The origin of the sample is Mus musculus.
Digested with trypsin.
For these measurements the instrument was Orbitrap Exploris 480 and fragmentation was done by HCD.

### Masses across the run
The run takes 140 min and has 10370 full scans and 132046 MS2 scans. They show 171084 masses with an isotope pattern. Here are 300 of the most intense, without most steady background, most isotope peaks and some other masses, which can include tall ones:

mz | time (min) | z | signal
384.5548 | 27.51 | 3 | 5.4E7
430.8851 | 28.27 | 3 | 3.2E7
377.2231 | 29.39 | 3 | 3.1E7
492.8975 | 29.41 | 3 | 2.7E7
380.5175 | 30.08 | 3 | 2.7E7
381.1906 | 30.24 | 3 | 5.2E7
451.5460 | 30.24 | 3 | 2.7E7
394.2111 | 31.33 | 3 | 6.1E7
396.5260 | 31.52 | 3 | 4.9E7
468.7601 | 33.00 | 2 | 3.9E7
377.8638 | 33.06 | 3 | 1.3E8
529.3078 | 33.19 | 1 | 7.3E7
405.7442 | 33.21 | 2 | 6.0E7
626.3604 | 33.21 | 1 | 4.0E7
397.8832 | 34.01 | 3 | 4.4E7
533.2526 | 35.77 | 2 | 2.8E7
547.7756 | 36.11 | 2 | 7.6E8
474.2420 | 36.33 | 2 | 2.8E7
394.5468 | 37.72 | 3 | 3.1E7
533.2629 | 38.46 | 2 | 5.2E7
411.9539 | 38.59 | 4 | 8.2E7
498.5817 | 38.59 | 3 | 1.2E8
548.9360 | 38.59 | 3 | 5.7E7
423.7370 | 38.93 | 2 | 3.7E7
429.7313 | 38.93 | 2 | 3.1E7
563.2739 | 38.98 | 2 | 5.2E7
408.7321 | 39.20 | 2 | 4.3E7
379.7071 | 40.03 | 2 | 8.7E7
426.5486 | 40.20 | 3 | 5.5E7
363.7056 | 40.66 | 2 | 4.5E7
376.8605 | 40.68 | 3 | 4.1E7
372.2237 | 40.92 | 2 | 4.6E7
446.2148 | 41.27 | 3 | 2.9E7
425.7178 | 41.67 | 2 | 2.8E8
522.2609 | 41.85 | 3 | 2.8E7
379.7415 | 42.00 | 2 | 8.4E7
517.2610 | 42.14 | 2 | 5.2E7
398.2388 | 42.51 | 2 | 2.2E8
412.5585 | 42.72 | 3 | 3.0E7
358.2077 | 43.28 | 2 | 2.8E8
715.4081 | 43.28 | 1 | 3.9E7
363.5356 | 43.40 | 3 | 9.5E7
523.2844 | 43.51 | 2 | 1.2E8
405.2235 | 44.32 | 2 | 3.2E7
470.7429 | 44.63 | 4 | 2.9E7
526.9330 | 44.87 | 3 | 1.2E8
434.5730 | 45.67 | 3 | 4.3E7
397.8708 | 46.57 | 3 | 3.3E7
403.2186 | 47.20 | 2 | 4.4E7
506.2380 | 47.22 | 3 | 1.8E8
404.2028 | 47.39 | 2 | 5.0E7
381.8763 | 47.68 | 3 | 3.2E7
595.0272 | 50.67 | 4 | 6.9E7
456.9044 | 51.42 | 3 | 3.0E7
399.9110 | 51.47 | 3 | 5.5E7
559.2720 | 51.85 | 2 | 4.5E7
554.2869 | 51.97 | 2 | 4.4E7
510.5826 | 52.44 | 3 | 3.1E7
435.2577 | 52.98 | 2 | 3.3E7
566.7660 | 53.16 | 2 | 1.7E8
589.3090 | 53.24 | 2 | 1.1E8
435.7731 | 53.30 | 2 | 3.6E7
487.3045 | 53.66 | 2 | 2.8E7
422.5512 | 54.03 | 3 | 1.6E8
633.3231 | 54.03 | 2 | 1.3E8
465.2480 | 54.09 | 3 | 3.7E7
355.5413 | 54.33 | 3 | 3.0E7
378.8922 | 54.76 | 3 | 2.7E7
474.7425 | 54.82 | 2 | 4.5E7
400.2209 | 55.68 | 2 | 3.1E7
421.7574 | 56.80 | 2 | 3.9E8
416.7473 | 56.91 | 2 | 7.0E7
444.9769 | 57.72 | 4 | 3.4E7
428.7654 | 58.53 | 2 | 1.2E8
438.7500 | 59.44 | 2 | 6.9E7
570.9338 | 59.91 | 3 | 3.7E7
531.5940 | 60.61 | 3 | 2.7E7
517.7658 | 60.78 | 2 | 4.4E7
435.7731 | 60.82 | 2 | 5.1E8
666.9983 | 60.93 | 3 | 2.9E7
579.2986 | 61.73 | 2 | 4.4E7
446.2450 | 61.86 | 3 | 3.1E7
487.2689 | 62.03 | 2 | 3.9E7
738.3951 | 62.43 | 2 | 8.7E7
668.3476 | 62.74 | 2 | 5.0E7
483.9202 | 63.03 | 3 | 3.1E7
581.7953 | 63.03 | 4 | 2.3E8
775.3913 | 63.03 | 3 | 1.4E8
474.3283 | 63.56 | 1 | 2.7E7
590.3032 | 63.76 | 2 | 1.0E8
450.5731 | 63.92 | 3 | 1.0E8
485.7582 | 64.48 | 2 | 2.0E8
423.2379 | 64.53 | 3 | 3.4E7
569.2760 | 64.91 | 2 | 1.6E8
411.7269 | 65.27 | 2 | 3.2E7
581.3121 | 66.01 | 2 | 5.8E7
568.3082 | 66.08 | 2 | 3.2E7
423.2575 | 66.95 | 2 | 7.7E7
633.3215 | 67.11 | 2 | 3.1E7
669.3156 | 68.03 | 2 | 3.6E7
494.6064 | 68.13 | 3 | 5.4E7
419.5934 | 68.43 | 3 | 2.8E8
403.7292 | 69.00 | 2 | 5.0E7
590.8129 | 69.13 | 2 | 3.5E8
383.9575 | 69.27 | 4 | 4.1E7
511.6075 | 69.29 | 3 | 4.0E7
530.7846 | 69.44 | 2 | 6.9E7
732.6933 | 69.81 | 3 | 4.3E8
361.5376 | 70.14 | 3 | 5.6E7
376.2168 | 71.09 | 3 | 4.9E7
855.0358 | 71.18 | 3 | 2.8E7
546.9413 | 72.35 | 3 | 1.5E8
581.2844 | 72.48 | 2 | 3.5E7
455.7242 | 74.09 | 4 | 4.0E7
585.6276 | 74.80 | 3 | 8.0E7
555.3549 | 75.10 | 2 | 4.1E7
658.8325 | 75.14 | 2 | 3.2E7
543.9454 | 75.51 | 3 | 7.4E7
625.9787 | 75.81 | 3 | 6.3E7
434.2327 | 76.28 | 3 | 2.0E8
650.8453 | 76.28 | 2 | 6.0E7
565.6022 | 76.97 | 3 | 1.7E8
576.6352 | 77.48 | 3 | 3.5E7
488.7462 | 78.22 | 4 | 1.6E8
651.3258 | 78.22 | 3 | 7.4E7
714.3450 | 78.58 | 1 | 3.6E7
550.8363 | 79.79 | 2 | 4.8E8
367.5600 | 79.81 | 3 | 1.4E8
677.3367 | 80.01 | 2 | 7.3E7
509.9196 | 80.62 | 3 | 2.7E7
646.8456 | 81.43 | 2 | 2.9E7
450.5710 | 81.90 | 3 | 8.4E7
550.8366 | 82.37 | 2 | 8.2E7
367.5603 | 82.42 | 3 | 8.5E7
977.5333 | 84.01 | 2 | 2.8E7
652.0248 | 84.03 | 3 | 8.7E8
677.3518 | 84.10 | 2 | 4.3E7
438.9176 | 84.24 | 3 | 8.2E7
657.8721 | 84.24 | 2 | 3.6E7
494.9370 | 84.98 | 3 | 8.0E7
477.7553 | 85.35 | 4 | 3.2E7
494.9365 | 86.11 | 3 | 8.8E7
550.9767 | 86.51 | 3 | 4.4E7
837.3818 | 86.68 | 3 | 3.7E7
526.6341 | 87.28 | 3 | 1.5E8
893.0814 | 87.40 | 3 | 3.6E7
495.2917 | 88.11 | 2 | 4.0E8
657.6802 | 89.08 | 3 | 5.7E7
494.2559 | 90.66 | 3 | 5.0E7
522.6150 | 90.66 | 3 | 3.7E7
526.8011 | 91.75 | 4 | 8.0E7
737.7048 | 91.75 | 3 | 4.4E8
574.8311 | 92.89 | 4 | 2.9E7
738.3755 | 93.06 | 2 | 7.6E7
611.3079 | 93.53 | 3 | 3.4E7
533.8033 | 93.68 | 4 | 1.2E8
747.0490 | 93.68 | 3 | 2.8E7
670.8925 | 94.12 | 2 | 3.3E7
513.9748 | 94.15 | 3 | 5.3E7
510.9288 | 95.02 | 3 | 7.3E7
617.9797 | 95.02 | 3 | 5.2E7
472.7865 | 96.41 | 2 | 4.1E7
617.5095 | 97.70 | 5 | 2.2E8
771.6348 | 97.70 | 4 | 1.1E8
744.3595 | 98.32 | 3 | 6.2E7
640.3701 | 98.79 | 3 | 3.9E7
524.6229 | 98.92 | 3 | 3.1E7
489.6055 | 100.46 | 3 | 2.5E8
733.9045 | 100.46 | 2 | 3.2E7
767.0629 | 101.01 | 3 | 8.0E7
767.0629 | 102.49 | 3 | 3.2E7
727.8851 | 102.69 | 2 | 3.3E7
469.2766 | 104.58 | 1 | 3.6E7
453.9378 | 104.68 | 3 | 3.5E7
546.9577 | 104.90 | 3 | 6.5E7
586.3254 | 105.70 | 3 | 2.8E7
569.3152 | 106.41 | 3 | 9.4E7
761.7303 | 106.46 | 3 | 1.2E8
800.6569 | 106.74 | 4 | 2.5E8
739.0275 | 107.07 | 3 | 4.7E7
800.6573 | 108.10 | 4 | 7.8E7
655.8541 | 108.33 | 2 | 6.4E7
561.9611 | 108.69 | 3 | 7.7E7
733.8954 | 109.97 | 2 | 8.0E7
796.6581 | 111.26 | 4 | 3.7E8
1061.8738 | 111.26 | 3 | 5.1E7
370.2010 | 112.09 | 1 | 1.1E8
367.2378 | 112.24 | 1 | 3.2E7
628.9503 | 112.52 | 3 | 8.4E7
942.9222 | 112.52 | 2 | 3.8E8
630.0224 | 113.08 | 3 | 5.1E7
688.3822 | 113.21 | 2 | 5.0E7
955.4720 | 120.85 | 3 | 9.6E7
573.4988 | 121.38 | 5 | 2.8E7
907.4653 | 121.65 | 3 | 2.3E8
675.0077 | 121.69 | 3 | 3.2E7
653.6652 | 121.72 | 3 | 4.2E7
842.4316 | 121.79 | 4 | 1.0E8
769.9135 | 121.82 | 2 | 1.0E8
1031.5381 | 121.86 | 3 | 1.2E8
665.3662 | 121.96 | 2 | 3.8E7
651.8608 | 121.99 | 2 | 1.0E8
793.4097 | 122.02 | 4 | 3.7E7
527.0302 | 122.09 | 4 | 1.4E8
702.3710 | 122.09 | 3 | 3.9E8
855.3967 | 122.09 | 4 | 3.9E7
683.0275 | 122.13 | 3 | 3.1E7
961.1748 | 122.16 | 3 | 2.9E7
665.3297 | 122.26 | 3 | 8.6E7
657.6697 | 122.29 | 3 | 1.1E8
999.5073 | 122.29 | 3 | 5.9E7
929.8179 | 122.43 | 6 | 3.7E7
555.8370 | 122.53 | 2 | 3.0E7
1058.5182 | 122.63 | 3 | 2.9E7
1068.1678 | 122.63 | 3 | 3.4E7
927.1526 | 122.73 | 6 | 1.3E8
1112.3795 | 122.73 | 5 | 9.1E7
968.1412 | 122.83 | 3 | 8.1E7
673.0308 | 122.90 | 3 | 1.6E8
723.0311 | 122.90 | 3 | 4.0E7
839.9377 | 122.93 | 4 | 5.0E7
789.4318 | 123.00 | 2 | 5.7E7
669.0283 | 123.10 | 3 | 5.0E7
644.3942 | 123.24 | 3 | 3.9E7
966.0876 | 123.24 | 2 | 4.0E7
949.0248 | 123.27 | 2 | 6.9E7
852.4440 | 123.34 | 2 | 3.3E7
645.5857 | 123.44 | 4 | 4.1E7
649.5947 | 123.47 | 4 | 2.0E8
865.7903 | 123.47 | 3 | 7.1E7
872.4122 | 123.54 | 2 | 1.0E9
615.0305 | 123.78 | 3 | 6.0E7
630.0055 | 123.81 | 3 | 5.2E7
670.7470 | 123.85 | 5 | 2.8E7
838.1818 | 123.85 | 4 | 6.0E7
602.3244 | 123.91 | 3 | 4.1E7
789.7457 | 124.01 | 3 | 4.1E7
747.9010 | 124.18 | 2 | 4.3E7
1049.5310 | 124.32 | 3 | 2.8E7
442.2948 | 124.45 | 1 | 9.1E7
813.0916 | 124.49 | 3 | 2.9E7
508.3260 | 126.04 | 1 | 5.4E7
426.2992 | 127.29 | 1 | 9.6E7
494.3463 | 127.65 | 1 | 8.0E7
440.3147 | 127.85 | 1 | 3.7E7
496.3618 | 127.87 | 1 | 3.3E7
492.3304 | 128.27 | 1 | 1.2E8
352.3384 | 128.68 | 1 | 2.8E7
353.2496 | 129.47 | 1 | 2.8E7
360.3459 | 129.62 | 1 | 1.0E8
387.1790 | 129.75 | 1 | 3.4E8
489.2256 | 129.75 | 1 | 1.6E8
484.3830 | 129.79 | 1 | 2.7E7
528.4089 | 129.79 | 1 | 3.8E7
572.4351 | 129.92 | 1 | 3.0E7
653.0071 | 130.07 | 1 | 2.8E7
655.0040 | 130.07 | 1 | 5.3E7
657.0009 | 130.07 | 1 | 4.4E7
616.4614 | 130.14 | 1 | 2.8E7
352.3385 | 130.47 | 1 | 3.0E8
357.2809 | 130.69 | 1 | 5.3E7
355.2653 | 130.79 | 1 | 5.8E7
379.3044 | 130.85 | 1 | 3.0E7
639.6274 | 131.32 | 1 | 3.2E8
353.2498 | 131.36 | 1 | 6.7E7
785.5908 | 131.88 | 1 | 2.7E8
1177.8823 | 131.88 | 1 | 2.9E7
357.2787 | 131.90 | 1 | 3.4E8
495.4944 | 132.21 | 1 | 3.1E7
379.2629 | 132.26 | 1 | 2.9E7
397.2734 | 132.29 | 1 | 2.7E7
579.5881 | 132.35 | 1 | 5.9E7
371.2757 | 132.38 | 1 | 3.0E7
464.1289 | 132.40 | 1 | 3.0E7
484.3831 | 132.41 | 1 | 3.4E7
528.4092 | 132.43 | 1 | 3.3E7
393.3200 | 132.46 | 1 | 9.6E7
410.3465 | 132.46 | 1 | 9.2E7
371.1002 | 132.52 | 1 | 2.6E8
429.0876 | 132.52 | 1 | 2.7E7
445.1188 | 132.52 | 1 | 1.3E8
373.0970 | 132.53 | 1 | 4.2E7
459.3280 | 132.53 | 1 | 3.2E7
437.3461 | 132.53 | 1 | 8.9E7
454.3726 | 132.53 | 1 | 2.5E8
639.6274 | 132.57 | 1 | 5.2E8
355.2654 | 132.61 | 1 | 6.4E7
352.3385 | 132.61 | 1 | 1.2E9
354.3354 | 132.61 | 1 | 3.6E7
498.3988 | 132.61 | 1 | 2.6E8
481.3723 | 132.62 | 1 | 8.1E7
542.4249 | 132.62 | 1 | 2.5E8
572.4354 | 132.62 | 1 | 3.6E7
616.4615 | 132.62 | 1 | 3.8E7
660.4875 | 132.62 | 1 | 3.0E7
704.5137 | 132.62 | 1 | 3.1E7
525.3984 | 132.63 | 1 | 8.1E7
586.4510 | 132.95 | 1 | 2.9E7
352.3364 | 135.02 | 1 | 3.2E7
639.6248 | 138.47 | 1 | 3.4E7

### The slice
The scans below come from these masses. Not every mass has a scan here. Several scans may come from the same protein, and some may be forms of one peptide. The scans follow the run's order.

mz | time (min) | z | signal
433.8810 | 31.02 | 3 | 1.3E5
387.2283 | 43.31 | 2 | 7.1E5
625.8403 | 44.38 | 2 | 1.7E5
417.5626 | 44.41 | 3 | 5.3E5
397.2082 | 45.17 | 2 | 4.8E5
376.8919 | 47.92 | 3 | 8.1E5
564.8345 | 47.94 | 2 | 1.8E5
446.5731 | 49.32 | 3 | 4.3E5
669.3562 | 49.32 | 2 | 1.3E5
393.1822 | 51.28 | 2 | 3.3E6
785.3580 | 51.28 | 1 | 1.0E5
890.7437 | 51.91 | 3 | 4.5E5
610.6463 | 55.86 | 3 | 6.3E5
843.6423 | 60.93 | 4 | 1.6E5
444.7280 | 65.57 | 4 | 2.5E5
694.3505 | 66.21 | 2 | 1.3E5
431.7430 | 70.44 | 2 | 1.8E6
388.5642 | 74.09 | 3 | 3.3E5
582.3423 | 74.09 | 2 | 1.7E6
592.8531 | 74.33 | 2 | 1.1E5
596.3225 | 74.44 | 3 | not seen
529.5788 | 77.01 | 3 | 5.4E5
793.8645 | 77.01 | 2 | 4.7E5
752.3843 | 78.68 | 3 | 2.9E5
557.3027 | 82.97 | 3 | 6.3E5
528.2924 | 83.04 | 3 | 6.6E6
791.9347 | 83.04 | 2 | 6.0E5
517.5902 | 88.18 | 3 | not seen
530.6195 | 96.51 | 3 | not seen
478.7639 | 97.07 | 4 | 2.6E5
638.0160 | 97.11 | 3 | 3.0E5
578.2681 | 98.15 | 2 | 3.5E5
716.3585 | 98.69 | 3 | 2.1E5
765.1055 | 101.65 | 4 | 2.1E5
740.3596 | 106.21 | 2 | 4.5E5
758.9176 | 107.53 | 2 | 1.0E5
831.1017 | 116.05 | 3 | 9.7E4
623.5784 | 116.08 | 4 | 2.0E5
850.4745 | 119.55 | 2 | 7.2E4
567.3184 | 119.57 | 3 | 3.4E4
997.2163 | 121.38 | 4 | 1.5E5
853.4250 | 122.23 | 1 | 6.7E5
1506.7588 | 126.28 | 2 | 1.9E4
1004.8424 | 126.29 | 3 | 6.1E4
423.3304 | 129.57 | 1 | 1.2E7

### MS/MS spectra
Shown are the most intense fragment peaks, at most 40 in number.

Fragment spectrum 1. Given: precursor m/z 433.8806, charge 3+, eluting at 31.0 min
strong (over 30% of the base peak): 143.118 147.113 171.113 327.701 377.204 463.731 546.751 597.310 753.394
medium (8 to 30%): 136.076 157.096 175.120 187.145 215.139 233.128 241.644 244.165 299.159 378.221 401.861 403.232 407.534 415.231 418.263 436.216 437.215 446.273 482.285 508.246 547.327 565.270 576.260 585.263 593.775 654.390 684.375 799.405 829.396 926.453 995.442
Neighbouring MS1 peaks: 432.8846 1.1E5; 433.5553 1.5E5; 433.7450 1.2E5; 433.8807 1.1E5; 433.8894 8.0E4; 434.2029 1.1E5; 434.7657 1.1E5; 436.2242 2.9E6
Peptide call: LGNSEDHTALSR
Confidence: 99%
Could also be: none close
Source protein: Sorting nexin-2 (Snx2, Q9CWK8)
Labelled peaks: 143.118 = a2, 171.113 = b2, 175.120 = y1, 446.273 = y4, 508.246 = y9^2+, 547.327 = y5, 565.270 = y10^2+, 585.263 = y11-17^2+, 593.775 = y11^2+, 684.375 = y6, 799.405 = y7

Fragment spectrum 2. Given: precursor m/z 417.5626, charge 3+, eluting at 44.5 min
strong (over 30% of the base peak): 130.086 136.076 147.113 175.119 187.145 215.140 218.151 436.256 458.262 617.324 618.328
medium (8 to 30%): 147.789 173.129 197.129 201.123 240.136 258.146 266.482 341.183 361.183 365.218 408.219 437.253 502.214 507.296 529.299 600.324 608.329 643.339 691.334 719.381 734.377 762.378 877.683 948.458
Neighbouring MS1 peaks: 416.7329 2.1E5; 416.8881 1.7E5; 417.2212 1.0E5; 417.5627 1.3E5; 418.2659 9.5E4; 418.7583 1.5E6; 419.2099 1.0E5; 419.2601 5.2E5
Peptide call: KELSANTAAFAK
Confidence: 99%
Could also be: none close
Source protein: Sorting nexin-2 (Snx2, Q9CWK8)
Labelled peaks: 130.086 = y1-17, 147.113 = y1, 201.123 = y2-17, 218.151 = y2, 240.136 = b2-18, 258.146 = b2, 365.218 = y3, 408.219 = b8^2+, 436.256 = y4, 458.262 = b4, 507.296 = y5, 529.299 = b5, 643.339 = b6

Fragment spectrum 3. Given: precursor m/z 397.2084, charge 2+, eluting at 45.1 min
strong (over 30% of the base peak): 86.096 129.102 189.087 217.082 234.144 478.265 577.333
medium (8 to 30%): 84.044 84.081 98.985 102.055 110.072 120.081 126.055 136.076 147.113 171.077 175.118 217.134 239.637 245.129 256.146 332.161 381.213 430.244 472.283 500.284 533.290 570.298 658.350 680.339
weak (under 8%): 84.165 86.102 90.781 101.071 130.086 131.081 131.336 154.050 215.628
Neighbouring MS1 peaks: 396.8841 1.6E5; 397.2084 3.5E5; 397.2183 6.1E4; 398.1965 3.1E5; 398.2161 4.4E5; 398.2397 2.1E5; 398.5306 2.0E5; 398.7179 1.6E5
Peptide call: ESPVFSK
Confidence: 60%
Could also be: something else (confidence 40%)
Source protein: Thromboxane A synthase 1, platelet (Tbxas1, F6SG79), if the peptide is right
Labelled peaks: 84.044 = E-18 immonium, 84.081 = K-17 immonium, 102.055 = a1, 120.081 = F immonium, 129.102 = y1-18, 130.086 = y1-17, 147.113 = y1, 189.087 = a2, 217.082 = b2, 234.144 = y2, 381.213 = y3, 577.333 = y5

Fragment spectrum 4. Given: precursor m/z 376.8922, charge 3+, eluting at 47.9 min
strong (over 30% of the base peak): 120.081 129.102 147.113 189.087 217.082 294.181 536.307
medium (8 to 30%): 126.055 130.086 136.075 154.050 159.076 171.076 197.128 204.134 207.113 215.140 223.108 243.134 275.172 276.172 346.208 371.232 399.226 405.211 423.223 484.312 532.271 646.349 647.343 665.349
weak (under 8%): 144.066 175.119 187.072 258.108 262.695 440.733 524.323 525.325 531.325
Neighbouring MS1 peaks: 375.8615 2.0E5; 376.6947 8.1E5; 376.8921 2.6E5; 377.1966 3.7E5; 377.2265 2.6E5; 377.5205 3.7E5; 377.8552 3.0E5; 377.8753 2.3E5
Peptide call: LKELIGEAAGK
Confidence: 99%
Could also be: none close
Source protein: Argininosuccinate lyase (Asl, Q91YI0)
Labelled peaks: 129.102 = y1-18, 130.086 = y1-17, 147.113 = y1, 204.134 = y2, 275.172 = y3, 346.208 = y4, 371.232 = b3, 484.312 = b4, 532.271 = y6

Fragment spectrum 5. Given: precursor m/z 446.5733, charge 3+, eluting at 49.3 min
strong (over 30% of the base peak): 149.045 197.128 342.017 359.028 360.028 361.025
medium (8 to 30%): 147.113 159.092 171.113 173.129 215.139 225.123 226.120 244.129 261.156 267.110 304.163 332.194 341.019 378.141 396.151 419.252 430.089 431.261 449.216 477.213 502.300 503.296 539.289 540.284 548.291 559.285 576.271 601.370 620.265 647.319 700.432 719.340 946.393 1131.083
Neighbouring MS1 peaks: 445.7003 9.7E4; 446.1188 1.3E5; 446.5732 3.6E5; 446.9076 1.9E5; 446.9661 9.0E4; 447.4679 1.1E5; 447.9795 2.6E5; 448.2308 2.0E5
Peptide call: ELEEHVVAVANK
Confidence: 99%
Could also be: none close
Source protein: Trafficking protein particle complex 8 (Trappc8, A0A286YCX6)
Labelled peaks: 147.113 = y1, 215.139 = a2, 225.123 = b2-18, 244.129 = y2-17, 261.156 = y2, 332.194 = y3, 378.141 = internal EEH-18, 396.151 = internal EEH, 419.252 = y8^2+, 431.261 = y4, 502.300 = y5, 539.289 = b10^2+, 548.291 = y10^2+, 601.370 = y6, 620.265 = b5-18, 700.432 = y7, 719.340 = b6-18

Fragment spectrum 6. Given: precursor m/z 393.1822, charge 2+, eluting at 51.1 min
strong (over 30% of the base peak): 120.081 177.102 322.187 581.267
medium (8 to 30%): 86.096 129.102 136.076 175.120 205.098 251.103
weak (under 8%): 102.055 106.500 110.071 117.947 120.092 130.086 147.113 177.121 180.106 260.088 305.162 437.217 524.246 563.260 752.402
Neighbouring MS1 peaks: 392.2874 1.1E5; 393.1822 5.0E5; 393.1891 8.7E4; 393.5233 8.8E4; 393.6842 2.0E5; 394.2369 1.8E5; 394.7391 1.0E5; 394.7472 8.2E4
Peptide call: GFGSDFR
Confidence: 99%
Could also be: none close
Source protein: Beta-hexosaminidase subunit beta (Hexb, P20060)
Labelled peaks: 120.081 = F immonium, 175.120 = y1, 177.102 = a2, 205.098 = b2, 260.088 = internal GSD, 305.162 = y2-17, 322.187 = y2, 437.217 = y3, 524.246 = y4, 563.260 = y5-18, 581.267 = y5

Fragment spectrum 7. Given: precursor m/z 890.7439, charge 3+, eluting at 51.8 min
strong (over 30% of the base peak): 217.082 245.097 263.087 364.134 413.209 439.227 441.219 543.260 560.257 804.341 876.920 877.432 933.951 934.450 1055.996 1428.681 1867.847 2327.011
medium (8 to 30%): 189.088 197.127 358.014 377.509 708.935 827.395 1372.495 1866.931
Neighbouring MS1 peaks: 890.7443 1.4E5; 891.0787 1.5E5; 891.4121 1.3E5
Peptide call: KKPSEGEEEAASAGGPQVNPM[Oxidation]PVTDE
Confidence: 90%
Could also be: none close
Source protein: Cytochrome b-245 light chain (Cyba, Q61462)
Labelled peaks: 189.088 = internal SE-28, 197.127 = internal PV, 217.082 = internal SE, 245.097 = internal PM[Oxidation], 263.087 = y2, 364.134 = y3, 441.219 = internal PM[Oxidation]PV, 543.260 = b10^2+, 560.257 = y5, 804.341 = y7, 827.395 = b17^2+, 876.920 = b18^2+, 933.951 = b19^2+, 934.450 = b19^2+ isotope, 1055.996 = b21^2+, 1428.681 = b15

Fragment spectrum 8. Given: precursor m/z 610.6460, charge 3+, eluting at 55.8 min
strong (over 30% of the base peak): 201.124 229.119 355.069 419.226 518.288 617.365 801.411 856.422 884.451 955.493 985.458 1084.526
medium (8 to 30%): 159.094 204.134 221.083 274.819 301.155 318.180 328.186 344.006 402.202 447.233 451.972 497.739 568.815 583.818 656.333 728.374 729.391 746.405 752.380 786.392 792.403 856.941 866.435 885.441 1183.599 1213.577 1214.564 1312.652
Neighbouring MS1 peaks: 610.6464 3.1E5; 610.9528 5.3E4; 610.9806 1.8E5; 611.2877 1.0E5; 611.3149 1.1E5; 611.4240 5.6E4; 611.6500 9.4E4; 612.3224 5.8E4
Peptide call: VEVVRDGEAEEVVTNGK
Confidence: 99%
Could also be: none close
Source protein: Protein-arginine deiminase type-2 (Padi2, Q08642)
Labelled peaks: 201.124 = a2, 204.134 = y2, 229.119 = b2, 301.155 = y3-17, 318.180 = y3, 328.186 = b3, 402.202 = y4-17, 419.226 = y4, 518.288 = y5, 617.365 = y6, 729.391 = y7-17, 746.405 = y7, 792.403 = y15-18^2+, 801.411 = y15^2+, 856.941 = y16-18^2+, 866.435 = b8-18, 884.451 = b8, 955.493 = b9, 1084.526 = b10, 1213.577 = b11, 1312.652 = b12

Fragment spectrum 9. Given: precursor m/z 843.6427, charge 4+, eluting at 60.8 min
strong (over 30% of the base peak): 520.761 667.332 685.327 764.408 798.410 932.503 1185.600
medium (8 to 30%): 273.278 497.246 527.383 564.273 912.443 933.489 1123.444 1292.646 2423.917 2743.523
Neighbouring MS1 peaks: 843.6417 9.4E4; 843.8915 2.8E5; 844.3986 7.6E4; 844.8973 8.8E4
Peptide call: NRPETSLNQSNVTTEDMYTNGSPAPGSPAHAK
Confidence: 90%
Could also be: none close
Source protein: 55 kDa erythrocyte membrane protein (Mpp1, P70290)
Labelled peaks: 497.246 = b4, 520.761 = b9^2+, 564.273 = b10^2+, 685.327 = b6, 764.408 = y8, 798.410 = b7, 912.443 = b8, 932.503 = y10

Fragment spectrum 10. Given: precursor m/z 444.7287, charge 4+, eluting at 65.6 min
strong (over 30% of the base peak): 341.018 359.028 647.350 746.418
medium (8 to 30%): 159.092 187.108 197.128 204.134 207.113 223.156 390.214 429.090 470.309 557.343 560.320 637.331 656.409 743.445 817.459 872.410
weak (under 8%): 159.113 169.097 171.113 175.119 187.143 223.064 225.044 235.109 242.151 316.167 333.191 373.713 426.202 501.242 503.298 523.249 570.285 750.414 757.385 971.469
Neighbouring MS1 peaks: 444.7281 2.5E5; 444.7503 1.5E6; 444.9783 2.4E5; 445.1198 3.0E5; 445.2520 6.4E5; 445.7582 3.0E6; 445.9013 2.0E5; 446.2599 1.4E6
Peptide call: QKEGPPPAVDGMHVWK
Confidence: 90%
Could also be: none close
Source protein: Prenylcysteine oxidase 1 (Pcyox1, Q9CQF9)
Labelled peaks: 159.092 = W immonium, 316.167 = y2-17, 333.191 = y2, 426.202 = b4-17, 523.249 = b5-17, 570.285 = y10^2+, 637.331 = b6, 757.385 = y6, 872.410 = y7, 971.469 = y8

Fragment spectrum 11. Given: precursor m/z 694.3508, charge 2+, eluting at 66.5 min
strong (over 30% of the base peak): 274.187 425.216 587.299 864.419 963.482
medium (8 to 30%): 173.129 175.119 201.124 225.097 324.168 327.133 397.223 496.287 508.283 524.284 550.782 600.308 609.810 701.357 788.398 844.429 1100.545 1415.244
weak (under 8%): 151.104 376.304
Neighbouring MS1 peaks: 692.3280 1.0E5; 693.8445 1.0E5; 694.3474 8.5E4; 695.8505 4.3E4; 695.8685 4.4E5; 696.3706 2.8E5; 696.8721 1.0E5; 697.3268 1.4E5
Peptide call: SLSHVYTPNDVR
Confidence: 99%
Could also be: none close
Source protein: Beta-hexosaminidase subunit beta (Hexb, P20060)
Labelled peaks: 173.129 = a2, 175.119 = y1, 201.124 = b2, 225.097 = internal SH, 274.187 = y2, 324.168 = internal SHV, 425.216 = b4, 496.287 = a5, 524.284 = b5, 550.782 = y9^2+, 600.308 = y5, 701.357 = y6, 788.398 = b7, 864.419 = y7, 963.482 = y8, 1100.545 = y9

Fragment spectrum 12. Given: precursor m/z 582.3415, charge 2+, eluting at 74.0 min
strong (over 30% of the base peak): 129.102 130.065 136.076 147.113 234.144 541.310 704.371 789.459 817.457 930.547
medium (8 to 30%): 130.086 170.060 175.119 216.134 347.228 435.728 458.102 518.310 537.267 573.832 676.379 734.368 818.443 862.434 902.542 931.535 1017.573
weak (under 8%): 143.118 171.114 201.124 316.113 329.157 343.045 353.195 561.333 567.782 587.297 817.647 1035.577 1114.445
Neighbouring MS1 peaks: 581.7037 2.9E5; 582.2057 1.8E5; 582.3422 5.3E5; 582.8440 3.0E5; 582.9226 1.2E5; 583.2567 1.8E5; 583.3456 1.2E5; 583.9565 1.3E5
Peptide call: RGDVIYILSK
Confidence: 99%
Could also be: none close
Source protein: Src kinase-associated phosphoprotein 2 (Skap2, Q3UND0)
Labelled peaks: 129.102 = y1-18, 130.086 = y1-17, 136.076 = Y immonium, 147.113 = y1, 201.124 = internal LS, 216.134 = y2-18, 234.144 = y2, 329.157 = b3, 347.228 = y3, 541.310 = b5, 573.832 = precursor-17^2+, 676.379 = a6, 704.371 = b6, 789.459 = a7, 817.457 = b7, 902.542 = a8, 930.547 = b8, 1017.573 = b9

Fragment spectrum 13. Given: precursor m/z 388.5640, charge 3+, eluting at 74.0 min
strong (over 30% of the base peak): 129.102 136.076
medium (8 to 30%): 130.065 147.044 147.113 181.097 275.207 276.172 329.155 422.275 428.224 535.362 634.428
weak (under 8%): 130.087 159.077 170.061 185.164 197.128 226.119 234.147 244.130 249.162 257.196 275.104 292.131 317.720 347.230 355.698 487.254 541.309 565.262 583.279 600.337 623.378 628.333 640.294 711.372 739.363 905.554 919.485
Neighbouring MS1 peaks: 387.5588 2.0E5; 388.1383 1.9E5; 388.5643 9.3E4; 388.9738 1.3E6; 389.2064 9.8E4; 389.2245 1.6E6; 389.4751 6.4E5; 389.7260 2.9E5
Same neutral mass as scan 12, in a different charge state and at about the same time. The peaks in common include scan 12's b3, b5, y1, y2 and y3.
Peptide call: RGDVIYILSK
Confidence: 99%
Could also be: none close
Source protein: Src kinase-associated phosphoprotein 2 (Skap2, Q3UND0)
Labelled peaks: 129.102 = y1-18, 130.087 = y1-17, 136.076 = Y immonium, 147.113 = y1, 234.147 = y2, 329.155 = b3, 347.230 = y3, 428.224 = b4, 541.309 = b5, 623.378 = y5

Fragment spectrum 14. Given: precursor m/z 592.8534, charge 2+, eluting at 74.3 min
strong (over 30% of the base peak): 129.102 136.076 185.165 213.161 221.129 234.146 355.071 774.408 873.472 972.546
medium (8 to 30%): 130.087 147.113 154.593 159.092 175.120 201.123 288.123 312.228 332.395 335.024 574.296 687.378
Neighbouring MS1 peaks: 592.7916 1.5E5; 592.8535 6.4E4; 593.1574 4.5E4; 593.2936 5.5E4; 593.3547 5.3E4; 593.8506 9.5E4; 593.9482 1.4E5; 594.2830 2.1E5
Peptide call: LVVVSISPQSR
Confidence: 99%
Could also be: none close
Source protein: Cytosolic iron-sulfur assembly component 3 (Ciao3, Q7TMW6)
Labelled peaks: 175.120 = y1, 185.165 = a2, 201.123 = internal SI, 213.161 = b2, 312.228 = b3, 574.296 = y5, 687.378 = y6, 774.408 = y7, 873.472 = y8, 972.546 = y9

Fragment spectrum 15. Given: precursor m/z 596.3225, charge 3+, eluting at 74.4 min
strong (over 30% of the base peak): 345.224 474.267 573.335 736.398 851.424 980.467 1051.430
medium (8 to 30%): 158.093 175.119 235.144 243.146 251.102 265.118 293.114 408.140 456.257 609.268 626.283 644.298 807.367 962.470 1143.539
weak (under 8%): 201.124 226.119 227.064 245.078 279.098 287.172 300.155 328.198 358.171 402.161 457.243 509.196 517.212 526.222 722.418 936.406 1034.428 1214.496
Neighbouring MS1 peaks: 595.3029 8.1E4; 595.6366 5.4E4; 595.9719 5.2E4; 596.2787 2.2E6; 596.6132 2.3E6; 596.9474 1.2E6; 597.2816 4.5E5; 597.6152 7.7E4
Peptide call: none found
A peptide near this m/z would explain some peaks: NKDQGTYEDYVEGLR (3+, m/z 596.28): 175.119 = y1, 243.146 = b2, 345.224 = y3, 358.171 = b3, 474.267 = y4, 573.335 = y5, 644.298 = b6, 736.398 = y6, 807.367 = b7, 851.424 = y7, 936.406 = b8, 980.467 = y8, 1051.430 = b9, 1143.539 = y9, 1214.496 = b10

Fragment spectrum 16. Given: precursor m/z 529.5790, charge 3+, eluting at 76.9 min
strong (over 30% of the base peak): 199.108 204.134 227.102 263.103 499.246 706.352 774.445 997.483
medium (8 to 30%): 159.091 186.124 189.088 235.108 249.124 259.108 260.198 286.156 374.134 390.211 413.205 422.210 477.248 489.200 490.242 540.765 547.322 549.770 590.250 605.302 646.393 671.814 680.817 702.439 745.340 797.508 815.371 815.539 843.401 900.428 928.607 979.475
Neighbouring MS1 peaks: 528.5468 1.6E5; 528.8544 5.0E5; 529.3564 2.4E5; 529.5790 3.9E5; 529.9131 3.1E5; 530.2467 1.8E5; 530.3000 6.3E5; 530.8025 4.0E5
Peptide call: PEFDTPGHTQSWGK
Confidence: 99%
Could also be: none close
Source protein: Beta-hexosaminidase subunit beta (Hexb, P20060)
Labelled peaks: 159.091 = W immonium, 186.124 = y2-18, 199.108 = a2, 204.134 = y2, 227.102 = b2, 235.108 = internal FD-28, 263.103 = internal FD, 390.211 = y3, 413.205 = y7-18^2+, 422.210 = y7^2+, 477.248 = y4, 489.200 = b4, 490.242 = y9-18^2+, 499.246 = y9^2+, 540.765 = y10-18^2+, 549.770 = y10^2+, 590.250 = b5, 605.302 = y5, 671.814 = y12-18^2+, 680.817 = y12^2+, 706.352 = y6, 745.340 = y13^2+, 843.401 = y7, 900.428 = y8, 979.475 = y9-18, 997.483 = y9

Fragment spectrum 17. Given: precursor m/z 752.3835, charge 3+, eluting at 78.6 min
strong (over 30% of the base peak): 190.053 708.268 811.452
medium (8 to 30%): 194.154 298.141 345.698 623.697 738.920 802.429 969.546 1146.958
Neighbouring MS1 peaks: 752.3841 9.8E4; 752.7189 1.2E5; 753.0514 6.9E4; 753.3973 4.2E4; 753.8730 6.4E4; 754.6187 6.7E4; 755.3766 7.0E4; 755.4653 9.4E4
Peptide call: [Acetyl]-M[Oxidation]ESVEPPVKDGILYQQHVK
Confidence: 60%
Could also be: something else (confidence 40%)
Source protein: Docking protein 3 (Dok3, Q9QZK7), if the peptide is right
Labelled peaks: 190.053 = b1, 802.429 = y6, 811.452 = y14^2+

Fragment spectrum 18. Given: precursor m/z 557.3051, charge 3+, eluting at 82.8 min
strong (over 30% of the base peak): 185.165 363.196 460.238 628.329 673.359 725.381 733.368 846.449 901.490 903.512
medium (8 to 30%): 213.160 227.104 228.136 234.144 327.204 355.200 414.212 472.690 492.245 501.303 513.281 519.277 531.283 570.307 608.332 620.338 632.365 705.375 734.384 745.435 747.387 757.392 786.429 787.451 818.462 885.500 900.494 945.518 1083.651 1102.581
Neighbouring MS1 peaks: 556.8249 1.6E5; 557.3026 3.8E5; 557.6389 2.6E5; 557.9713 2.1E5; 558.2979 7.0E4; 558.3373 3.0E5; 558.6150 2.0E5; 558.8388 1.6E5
Peptide call: YLHVGYIVPPAPEKS
Confidence: 99%
Could also be: none close
Source protein: Sorting nexin-2 (Snx2, Q9CWK8)
Labelled peaks: 185.165 = internal IV-28, 213.160 = internal IV, 227.104 = internal PE, 234.144 = y2, 363.196 = y7^2+, 414.212 = b3, 460.238 = y4, 492.245 = internal PPAPE, 513.281 = b4, 531.283 = y5, 570.307 = b5, 620.338 = y12-17^2+, 628.329 = y6, 705.375 = a6, 725.381 = y7, 733.368 = b6, 846.449 = b7, 945.518 = b8

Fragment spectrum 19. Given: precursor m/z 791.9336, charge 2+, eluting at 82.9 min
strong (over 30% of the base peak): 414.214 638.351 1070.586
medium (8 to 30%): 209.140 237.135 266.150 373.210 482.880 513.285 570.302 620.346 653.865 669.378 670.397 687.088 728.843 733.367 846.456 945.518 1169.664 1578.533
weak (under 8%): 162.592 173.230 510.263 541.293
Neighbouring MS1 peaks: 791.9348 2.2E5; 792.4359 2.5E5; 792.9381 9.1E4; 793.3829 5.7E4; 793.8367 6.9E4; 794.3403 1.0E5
Relative to scan 18, this peptide measures about 87.04 Da lighter. The peaks in common include scan 18's b3, b4, b5, b6, b7 and b8. Moved by the same mass: scan 18's y6 to 541.293 (y5 here), y7 to 638.351 (y6 here).
Peptide call: YLHVGYIVPPAPEK
Confidence: 99%
Could also be: none close
Source protein: Sorting nexin-2 (Snx2, Q9CWK8)
Labelled peaks: 209.140 = internal HV-28, 237.135 = internal HV, 266.150 = internal PPA, 373.210 = y3, 414.214 = b3, 513.285 = b4, 541.293 = y5, 570.302 = b5, 620.346 = y6-18, 638.351 = y6, 653.865 = y12^2+, 733.367 = b6, 846.456 = b7, 945.518 = b8, 1070.586 = y10, 1169.664 = y11

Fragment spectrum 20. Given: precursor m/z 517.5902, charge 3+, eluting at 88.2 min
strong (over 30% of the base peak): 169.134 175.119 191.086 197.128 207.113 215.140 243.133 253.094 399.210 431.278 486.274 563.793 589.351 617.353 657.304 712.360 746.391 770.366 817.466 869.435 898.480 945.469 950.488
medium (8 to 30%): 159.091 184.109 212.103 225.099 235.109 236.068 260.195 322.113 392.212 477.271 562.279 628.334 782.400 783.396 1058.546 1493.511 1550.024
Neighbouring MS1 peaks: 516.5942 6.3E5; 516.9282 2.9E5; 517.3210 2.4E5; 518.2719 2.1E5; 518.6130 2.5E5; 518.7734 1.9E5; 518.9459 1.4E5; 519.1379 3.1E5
Peptide call: DHSFLGFEWQKR via the M+1 peak
Confidence: 99%
Could also be: none close
Source protein: Src kinase-associated phosphoprotein 2 (Skap2, Q3UND0)
Labelled peaks: 159.091 = W immonium, 175.119 = y1, 225.099 = a2, 253.094 = b2, 322.113 = b3-18, 431.278 = y3, 617.353 = y4, 657.304 = b6, 746.391 = y5, 950.488 = y7

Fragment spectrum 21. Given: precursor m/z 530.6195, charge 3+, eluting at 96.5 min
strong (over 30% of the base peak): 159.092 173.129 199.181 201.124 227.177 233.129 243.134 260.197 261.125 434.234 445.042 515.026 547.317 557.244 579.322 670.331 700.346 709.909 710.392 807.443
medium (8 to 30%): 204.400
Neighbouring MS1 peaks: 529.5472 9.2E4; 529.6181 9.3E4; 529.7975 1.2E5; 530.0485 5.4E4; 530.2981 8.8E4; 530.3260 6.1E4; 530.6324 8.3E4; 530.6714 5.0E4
Peptide call: THGNFILPYISTAR
Confidence: 90%
Could also be: none close
Source protein: Cytosolic iron-sulfur assembly component 3 (Ciao3, Q7TMW6)
Labelled peaks: 173.129 = internal IS-28, 199.181 = internal IL-28, 201.124 = internal IS, 227.177 = internal IL, 233.129 = internal PY-28, 261.125 = internal PY, 434.234 = y4, 547.317 = y5, 557.244 = b5, 670.331 = b6, 710.392 = y6, 807.443 = y7

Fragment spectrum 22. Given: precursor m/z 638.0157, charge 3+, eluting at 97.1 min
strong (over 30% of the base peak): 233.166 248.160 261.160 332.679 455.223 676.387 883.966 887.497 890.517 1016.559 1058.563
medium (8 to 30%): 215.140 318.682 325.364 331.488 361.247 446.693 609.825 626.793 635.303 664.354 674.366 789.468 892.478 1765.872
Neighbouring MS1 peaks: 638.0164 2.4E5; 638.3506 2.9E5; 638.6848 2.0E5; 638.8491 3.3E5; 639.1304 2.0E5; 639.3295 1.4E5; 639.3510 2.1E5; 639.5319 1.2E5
Peptide call: KNGGLGHMNITLLSDITK
Confidence: 90%
Could also be: none close
Source protein: Thioredoxin-dependent peroxide reductase, mitochondrial (Prdx3, P20108)
Labelled peaks: 215.140 = internal IT, 248.160 = y2, 332.679 = b7^2+, 361.247 = y3, 455.223 = b9^2+, 609.825 = b12-18^2+, 664.354 = b7, 676.387 = y6, 789.468 = y7, 883.966 = y17-17^2+, 890.517 = y8, 892.478 = y17^2+

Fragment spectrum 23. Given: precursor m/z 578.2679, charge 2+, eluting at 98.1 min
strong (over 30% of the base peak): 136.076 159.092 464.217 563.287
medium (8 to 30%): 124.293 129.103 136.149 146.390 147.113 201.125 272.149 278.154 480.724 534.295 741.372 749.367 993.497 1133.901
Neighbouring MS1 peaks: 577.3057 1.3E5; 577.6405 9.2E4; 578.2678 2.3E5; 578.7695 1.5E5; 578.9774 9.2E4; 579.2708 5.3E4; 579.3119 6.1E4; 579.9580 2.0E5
Peptide call: YGWWVGEMK
Confidence: 99%
Could also be: none close
Source protein: Src kinase-associated phosphoprotein 2 (Skap2, Q3UND0)
Labelled peaks: 129.103 = y1-18, 136.076 = Y immonium, 147.113 = y1, 159.092 = W immonium, 278.154 = y2, 464.217 = y4, 563.287 = y5, 749.367 = y6

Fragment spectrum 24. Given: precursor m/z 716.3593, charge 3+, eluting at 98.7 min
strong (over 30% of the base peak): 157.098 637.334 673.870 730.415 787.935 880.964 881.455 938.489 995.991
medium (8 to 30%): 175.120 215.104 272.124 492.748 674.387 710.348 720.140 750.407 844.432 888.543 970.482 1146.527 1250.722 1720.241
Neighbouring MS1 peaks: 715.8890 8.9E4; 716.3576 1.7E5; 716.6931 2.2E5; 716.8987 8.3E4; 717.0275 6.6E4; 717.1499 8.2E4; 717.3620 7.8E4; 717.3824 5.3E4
Peptide call: GVDDGEDIPRETLIGIYER
Confidence: 99%
Could also be: none close
Source protein: IQ motif and SEC7 domain-containing protein 1 (Iqsec1, Q8R0S2)
Labelled peaks: 157.098 = b2, 175.120 = y1, 215.104 = internal VD, 272.124 = b3, 637.334 = y5, 673.870 = y11^2+, 710.348 = precursor-18^3+, 730.415 = y12^2+, 750.407 = y6, 787.935 = y13^2+, 880.964 = y15^2+, 938.489 = y16^2+, 995.991 = y17^2+

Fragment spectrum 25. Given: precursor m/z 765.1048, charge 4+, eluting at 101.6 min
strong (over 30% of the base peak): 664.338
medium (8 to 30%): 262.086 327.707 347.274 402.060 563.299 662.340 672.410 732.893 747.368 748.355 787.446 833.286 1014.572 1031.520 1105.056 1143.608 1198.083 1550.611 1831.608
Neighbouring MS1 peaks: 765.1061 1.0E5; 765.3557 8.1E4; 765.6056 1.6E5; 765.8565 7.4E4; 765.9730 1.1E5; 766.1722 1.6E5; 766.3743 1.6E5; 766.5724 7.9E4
Peptide call: M[Oxidation]NESDAWFEEKQQQFENLDQQLRK
Confidence: 60%
Could also be: something else (confidence 40%)
Source protein: Sorting nexin-2 (Snx2, Q9CWK8), if the peptide is right
Labelled peaks: 262.086 = b2, 563.299 = y9-18^2+, 672.410 = y5, 787.446 = y6, 833.286 = b7-17, 1014.572 = y8, 1143.608 = y9

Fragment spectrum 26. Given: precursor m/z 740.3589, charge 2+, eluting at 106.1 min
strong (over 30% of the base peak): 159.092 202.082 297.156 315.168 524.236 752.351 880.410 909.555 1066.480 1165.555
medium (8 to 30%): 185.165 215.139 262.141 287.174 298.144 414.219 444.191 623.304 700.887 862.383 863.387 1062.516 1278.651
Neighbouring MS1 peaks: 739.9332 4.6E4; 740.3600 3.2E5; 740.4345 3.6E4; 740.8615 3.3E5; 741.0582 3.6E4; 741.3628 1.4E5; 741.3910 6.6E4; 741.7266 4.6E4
Peptide call: NSIVWQEVFDDK
Confidence: 99%
Could also be: none close
Source protein: Beta-hexosaminidase subunit beta (Hexb, P20060)
Labelled peaks: 159.092 = W immonium, 202.082 = b2, 262.141 = y2, 287.174 = a3, 297.156 = b3-18, 298.144 = b3-17, 315.168 = b3, 444.191 = internal WQE, 524.236 = y4, 623.304 = y5, 752.351 = y6, 862.383 = y7-18, 863.387 = y7-17, 880.410 = y7, 1066.480 = y8, 1165.555 = y9, 1278.651 = y10

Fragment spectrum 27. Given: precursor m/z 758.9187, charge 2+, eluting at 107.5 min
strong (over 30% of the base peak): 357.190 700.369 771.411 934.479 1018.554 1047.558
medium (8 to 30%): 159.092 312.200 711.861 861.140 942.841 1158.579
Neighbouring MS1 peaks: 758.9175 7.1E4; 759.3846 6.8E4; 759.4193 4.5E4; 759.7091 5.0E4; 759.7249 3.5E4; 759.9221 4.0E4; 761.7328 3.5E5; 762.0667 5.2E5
Peptide call: VWALLYAGGPSGVAR
Confidence: 90%
Could also be: none close
Source protein: Docking protein 3 (Dok3, Q9QZK7)
Labelled peaks: 159.092 = W immonium, 357.190 = b3, 700.369 = y8, 771.411 = y9, 934.479 = y10, 1047.558 = y11

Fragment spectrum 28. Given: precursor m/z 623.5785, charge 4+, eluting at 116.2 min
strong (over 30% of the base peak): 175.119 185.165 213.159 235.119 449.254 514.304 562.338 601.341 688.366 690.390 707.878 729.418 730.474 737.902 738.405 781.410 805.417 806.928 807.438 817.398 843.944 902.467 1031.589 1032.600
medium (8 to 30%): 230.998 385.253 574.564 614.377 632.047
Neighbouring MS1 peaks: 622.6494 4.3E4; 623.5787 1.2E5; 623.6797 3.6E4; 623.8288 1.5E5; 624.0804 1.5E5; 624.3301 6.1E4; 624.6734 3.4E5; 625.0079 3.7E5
Peptide call: HPTLLQDPDLRQFLESSELPR
Confidence: 99%
Could also be: none close
Source protein: Sorting nexin-2 (Snx2, Q9CWK8)
Labelled peaks: 175.119 = y1, 235.119 = b2, 385.253 = y3, 449.254 = b4, 514.304 = y4, 562.338 = b5, 601.341 = y5, 688.366 = y6, 690.390 = b6, 707.878 = b12^2+, 737.902 = y12^2+, 738.405 = y12^2+ isotope, 781.410 = b13^2+, 805.417 = b7, 817.398 = y7, 843.944 = y14^2+, 902.467 = b8

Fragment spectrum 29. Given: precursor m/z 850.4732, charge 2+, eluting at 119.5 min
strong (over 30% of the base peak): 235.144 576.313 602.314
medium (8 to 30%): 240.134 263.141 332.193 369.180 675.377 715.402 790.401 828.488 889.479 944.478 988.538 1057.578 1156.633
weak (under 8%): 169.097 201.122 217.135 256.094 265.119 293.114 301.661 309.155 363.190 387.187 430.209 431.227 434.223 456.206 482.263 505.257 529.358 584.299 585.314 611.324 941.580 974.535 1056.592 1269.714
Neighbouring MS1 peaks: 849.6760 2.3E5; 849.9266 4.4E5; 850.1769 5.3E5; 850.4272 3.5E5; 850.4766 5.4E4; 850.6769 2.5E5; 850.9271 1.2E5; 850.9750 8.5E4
Peptide call: GPYLLVLGQDDIQLR
Confidence: 90%
Could also be: none close
Source protein: Docking protein 3 (Dok3, Q9QZK7)
Labelled peaks: 431.227 = b4, 944.478 = y8, 1057.578 = y9, 1156.633 = y10, 1269.714 = y11

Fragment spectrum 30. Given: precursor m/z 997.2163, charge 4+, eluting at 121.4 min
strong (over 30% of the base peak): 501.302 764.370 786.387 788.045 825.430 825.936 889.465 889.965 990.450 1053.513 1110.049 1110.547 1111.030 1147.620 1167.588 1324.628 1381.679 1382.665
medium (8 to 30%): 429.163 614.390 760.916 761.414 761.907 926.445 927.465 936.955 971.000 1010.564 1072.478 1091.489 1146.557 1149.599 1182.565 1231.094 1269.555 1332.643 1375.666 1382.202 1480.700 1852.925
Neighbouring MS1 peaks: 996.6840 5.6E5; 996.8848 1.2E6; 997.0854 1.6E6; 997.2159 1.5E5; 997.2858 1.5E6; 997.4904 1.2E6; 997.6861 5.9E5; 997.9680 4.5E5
Peptide call: ERPEISPPSDFEHTIHVGFDAVTGEFTGM[Oxidation]PEQWAR
Confidence: 60%
Could also be: something else (confidence 40%)
Source protein: Serine/threonine-protein kinase PAK 2 (Pak2, Q8CIN4), if the peptide is right
Labelled peaks: 764.370 = b20^3+, 786.387 = y6, 788.045 = b21^3+, 926.445 = y8-64, 936.955 = b16^2+, 990.450 = y8, 1091.489 = y9, 1182.565 = y21^2+, 1231.094 = b22^2+

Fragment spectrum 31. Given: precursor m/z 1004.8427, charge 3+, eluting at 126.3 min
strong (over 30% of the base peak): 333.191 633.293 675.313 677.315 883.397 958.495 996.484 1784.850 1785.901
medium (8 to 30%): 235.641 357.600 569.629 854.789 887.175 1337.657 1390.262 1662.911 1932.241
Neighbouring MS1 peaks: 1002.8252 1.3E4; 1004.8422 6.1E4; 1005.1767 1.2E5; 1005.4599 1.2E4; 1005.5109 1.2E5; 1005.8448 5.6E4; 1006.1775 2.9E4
Peptide call: QVTGSGFPAILSAPWYLDLISYGQDWK
Confidence: 90%
Could also be: none close
Source protein: Beta-hexosaminidase subunit beta (Hexb, P20060)
Labelled peaks: 333.191 = y2, 633.293 = y5, 675.313 = internal PWYLD, 677.315 = b7, 883.397 = y7, 958.495 = b10, 996.484 = y8, 1337.657 = y11

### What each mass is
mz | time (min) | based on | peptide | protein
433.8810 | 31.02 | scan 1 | LGNSEDHTALSR | Snx2
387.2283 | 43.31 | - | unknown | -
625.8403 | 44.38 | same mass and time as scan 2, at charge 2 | KELSANTAAFAK | Snx2
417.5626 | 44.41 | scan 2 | KELSANTAAFAK | Snx2
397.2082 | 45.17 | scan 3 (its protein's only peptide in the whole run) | ESPVFSK (uncertain) | Tbxas1, if the peptide is right (rests on one peptide)
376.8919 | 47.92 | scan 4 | LKELIGEAAGK | Asl
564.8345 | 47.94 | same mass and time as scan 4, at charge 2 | LKELIGEAAGK | Asl
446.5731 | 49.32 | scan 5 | ELEEHVVAVANK | Trappc8
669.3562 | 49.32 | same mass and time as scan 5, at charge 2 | ELEEHVVAVANK | Trappc8
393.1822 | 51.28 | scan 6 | GFGSDFR | Hexb
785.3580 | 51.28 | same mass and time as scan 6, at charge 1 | GFGSDFR | Hexb
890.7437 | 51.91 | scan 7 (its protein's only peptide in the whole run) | KKPSEGEEEAASAGGPQVNPM[Oxidation]PVTDE | Cyba (rests on one peptide)
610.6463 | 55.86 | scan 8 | VEVVRDGEAEEVVTNGK | Padi2
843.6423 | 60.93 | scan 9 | NRPETSLNQSNVTTEDMYTNGSPAPGSPAHAK | Mpp1
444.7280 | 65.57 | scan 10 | QKEGPPPAVDGMHVWK | Pcyox1
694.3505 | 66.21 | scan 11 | SLSHVYTPNDVR | Hexb
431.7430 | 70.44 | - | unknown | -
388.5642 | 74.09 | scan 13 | RGDVIYILSK | Skap2
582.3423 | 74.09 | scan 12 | RGDVIYILSK | Skap2
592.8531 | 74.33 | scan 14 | LVVVSISPQSR | Ciao3
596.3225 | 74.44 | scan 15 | unknown | -
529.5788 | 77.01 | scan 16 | PEFDTPGHTQSWGK | Hexb
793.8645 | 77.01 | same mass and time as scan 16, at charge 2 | PEFDTPGHTQSWGK | Hexb
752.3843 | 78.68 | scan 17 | [Acetyl]-M[Oxidation]ESVEPPVKDGILYQQHVK (uncertain) | Dok3, if the peptide is right
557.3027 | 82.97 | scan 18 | YLHVGYIVPPAPEKS | Snx2
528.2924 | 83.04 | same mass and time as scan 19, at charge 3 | YLHVGYIVPPAPEK | Snx2
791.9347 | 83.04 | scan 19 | YLHVGYIVPPAPEK | Snx2
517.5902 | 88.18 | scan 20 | DHSFLGFEWQKR via the M+1 peak | Skap2
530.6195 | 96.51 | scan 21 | THGNFILPYISTAR | Ciao3
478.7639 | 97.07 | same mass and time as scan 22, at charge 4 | KNGGLGHMNITLLSDITK | Prdx3
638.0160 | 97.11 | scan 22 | KNGGLGHMNITLLSDITK | Prdx3
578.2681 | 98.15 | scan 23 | YGWWVGEMK | Skap2
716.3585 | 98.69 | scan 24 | GVDDGEDIPRETLIGIYER | Iqsec1
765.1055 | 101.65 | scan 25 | M[Oxidation]NESDAWFEEKQQQFENLDQQLRK (uncertain) | Snx2, if the peptide is right
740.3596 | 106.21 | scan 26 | NSIVWQEVFDDK | Hexb
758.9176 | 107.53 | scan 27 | VWALLYAGGPSGVAR | Dok3
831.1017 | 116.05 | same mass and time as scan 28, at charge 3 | HPTLLQDPDLRQFLESSELPR | Snx2
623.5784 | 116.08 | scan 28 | HPTLLQDPDLRQFLESSELPR | Snx2
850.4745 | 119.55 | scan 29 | GPYLLVLGQDDIQLR | Dok3
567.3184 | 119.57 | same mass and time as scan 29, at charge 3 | GPYLLVLGQDDIQLR | Dok3
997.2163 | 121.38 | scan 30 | ERPEISPPSDFEHTIHVGFDAVTGEFTGM[Oxidation]PEQWAR (uncertain) | Pak2, if the peptide is right
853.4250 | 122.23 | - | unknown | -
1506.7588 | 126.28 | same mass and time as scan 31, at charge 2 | QVTGSGFPAILSAPWYLDLISYGQDWK | Hexb
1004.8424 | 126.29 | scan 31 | QVTGSGFPAILSAPWYLDLISYGQDWK | Hexb
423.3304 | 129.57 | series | likely a PEG-type polymer or detergent, in a series 44.026 Da apart in neutral mass | -

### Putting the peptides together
- Scans 1, 2, 18, 19 and 28: 5 peptides of Sorting nexin-2 (Snx2, Q9CWK8). These scans cover residues 198-212, 249-269, 335-346 and 351-362 of its 519 residues. Scan 25 may belong here too.
- Scans 6, 11, 16, 26 and 31: 5 peptides of Beta-hexosaminidase subunit beta (Hexb, P20060). These scans cover residues 240-251, 266-279, 354-360, 380-391 and 414-440 of its 536 residues.
- Scans 12, 13, 20 and 23: 3 peptides of Src kinase-associated phosphoprotein 2 (Skap2, Q3UND0). These scans cover residues 129-140, 319-328 and 333-341 of its 358 residues.
- Scans 14 and 21: 2 peptides of Cytosolic iron-sulfur assembly component 3 (Ciao3, Q7TMW6). These scans cover residues 111-121 and 200-213 of its 476 residues.
- Scans 27 and 29: 2 peptides of Docking protein 3 (Dok3, Q9QZK7). These scans cover residues 28-42 and 178-192 of its 444 residues. Scan 17 may belong here too.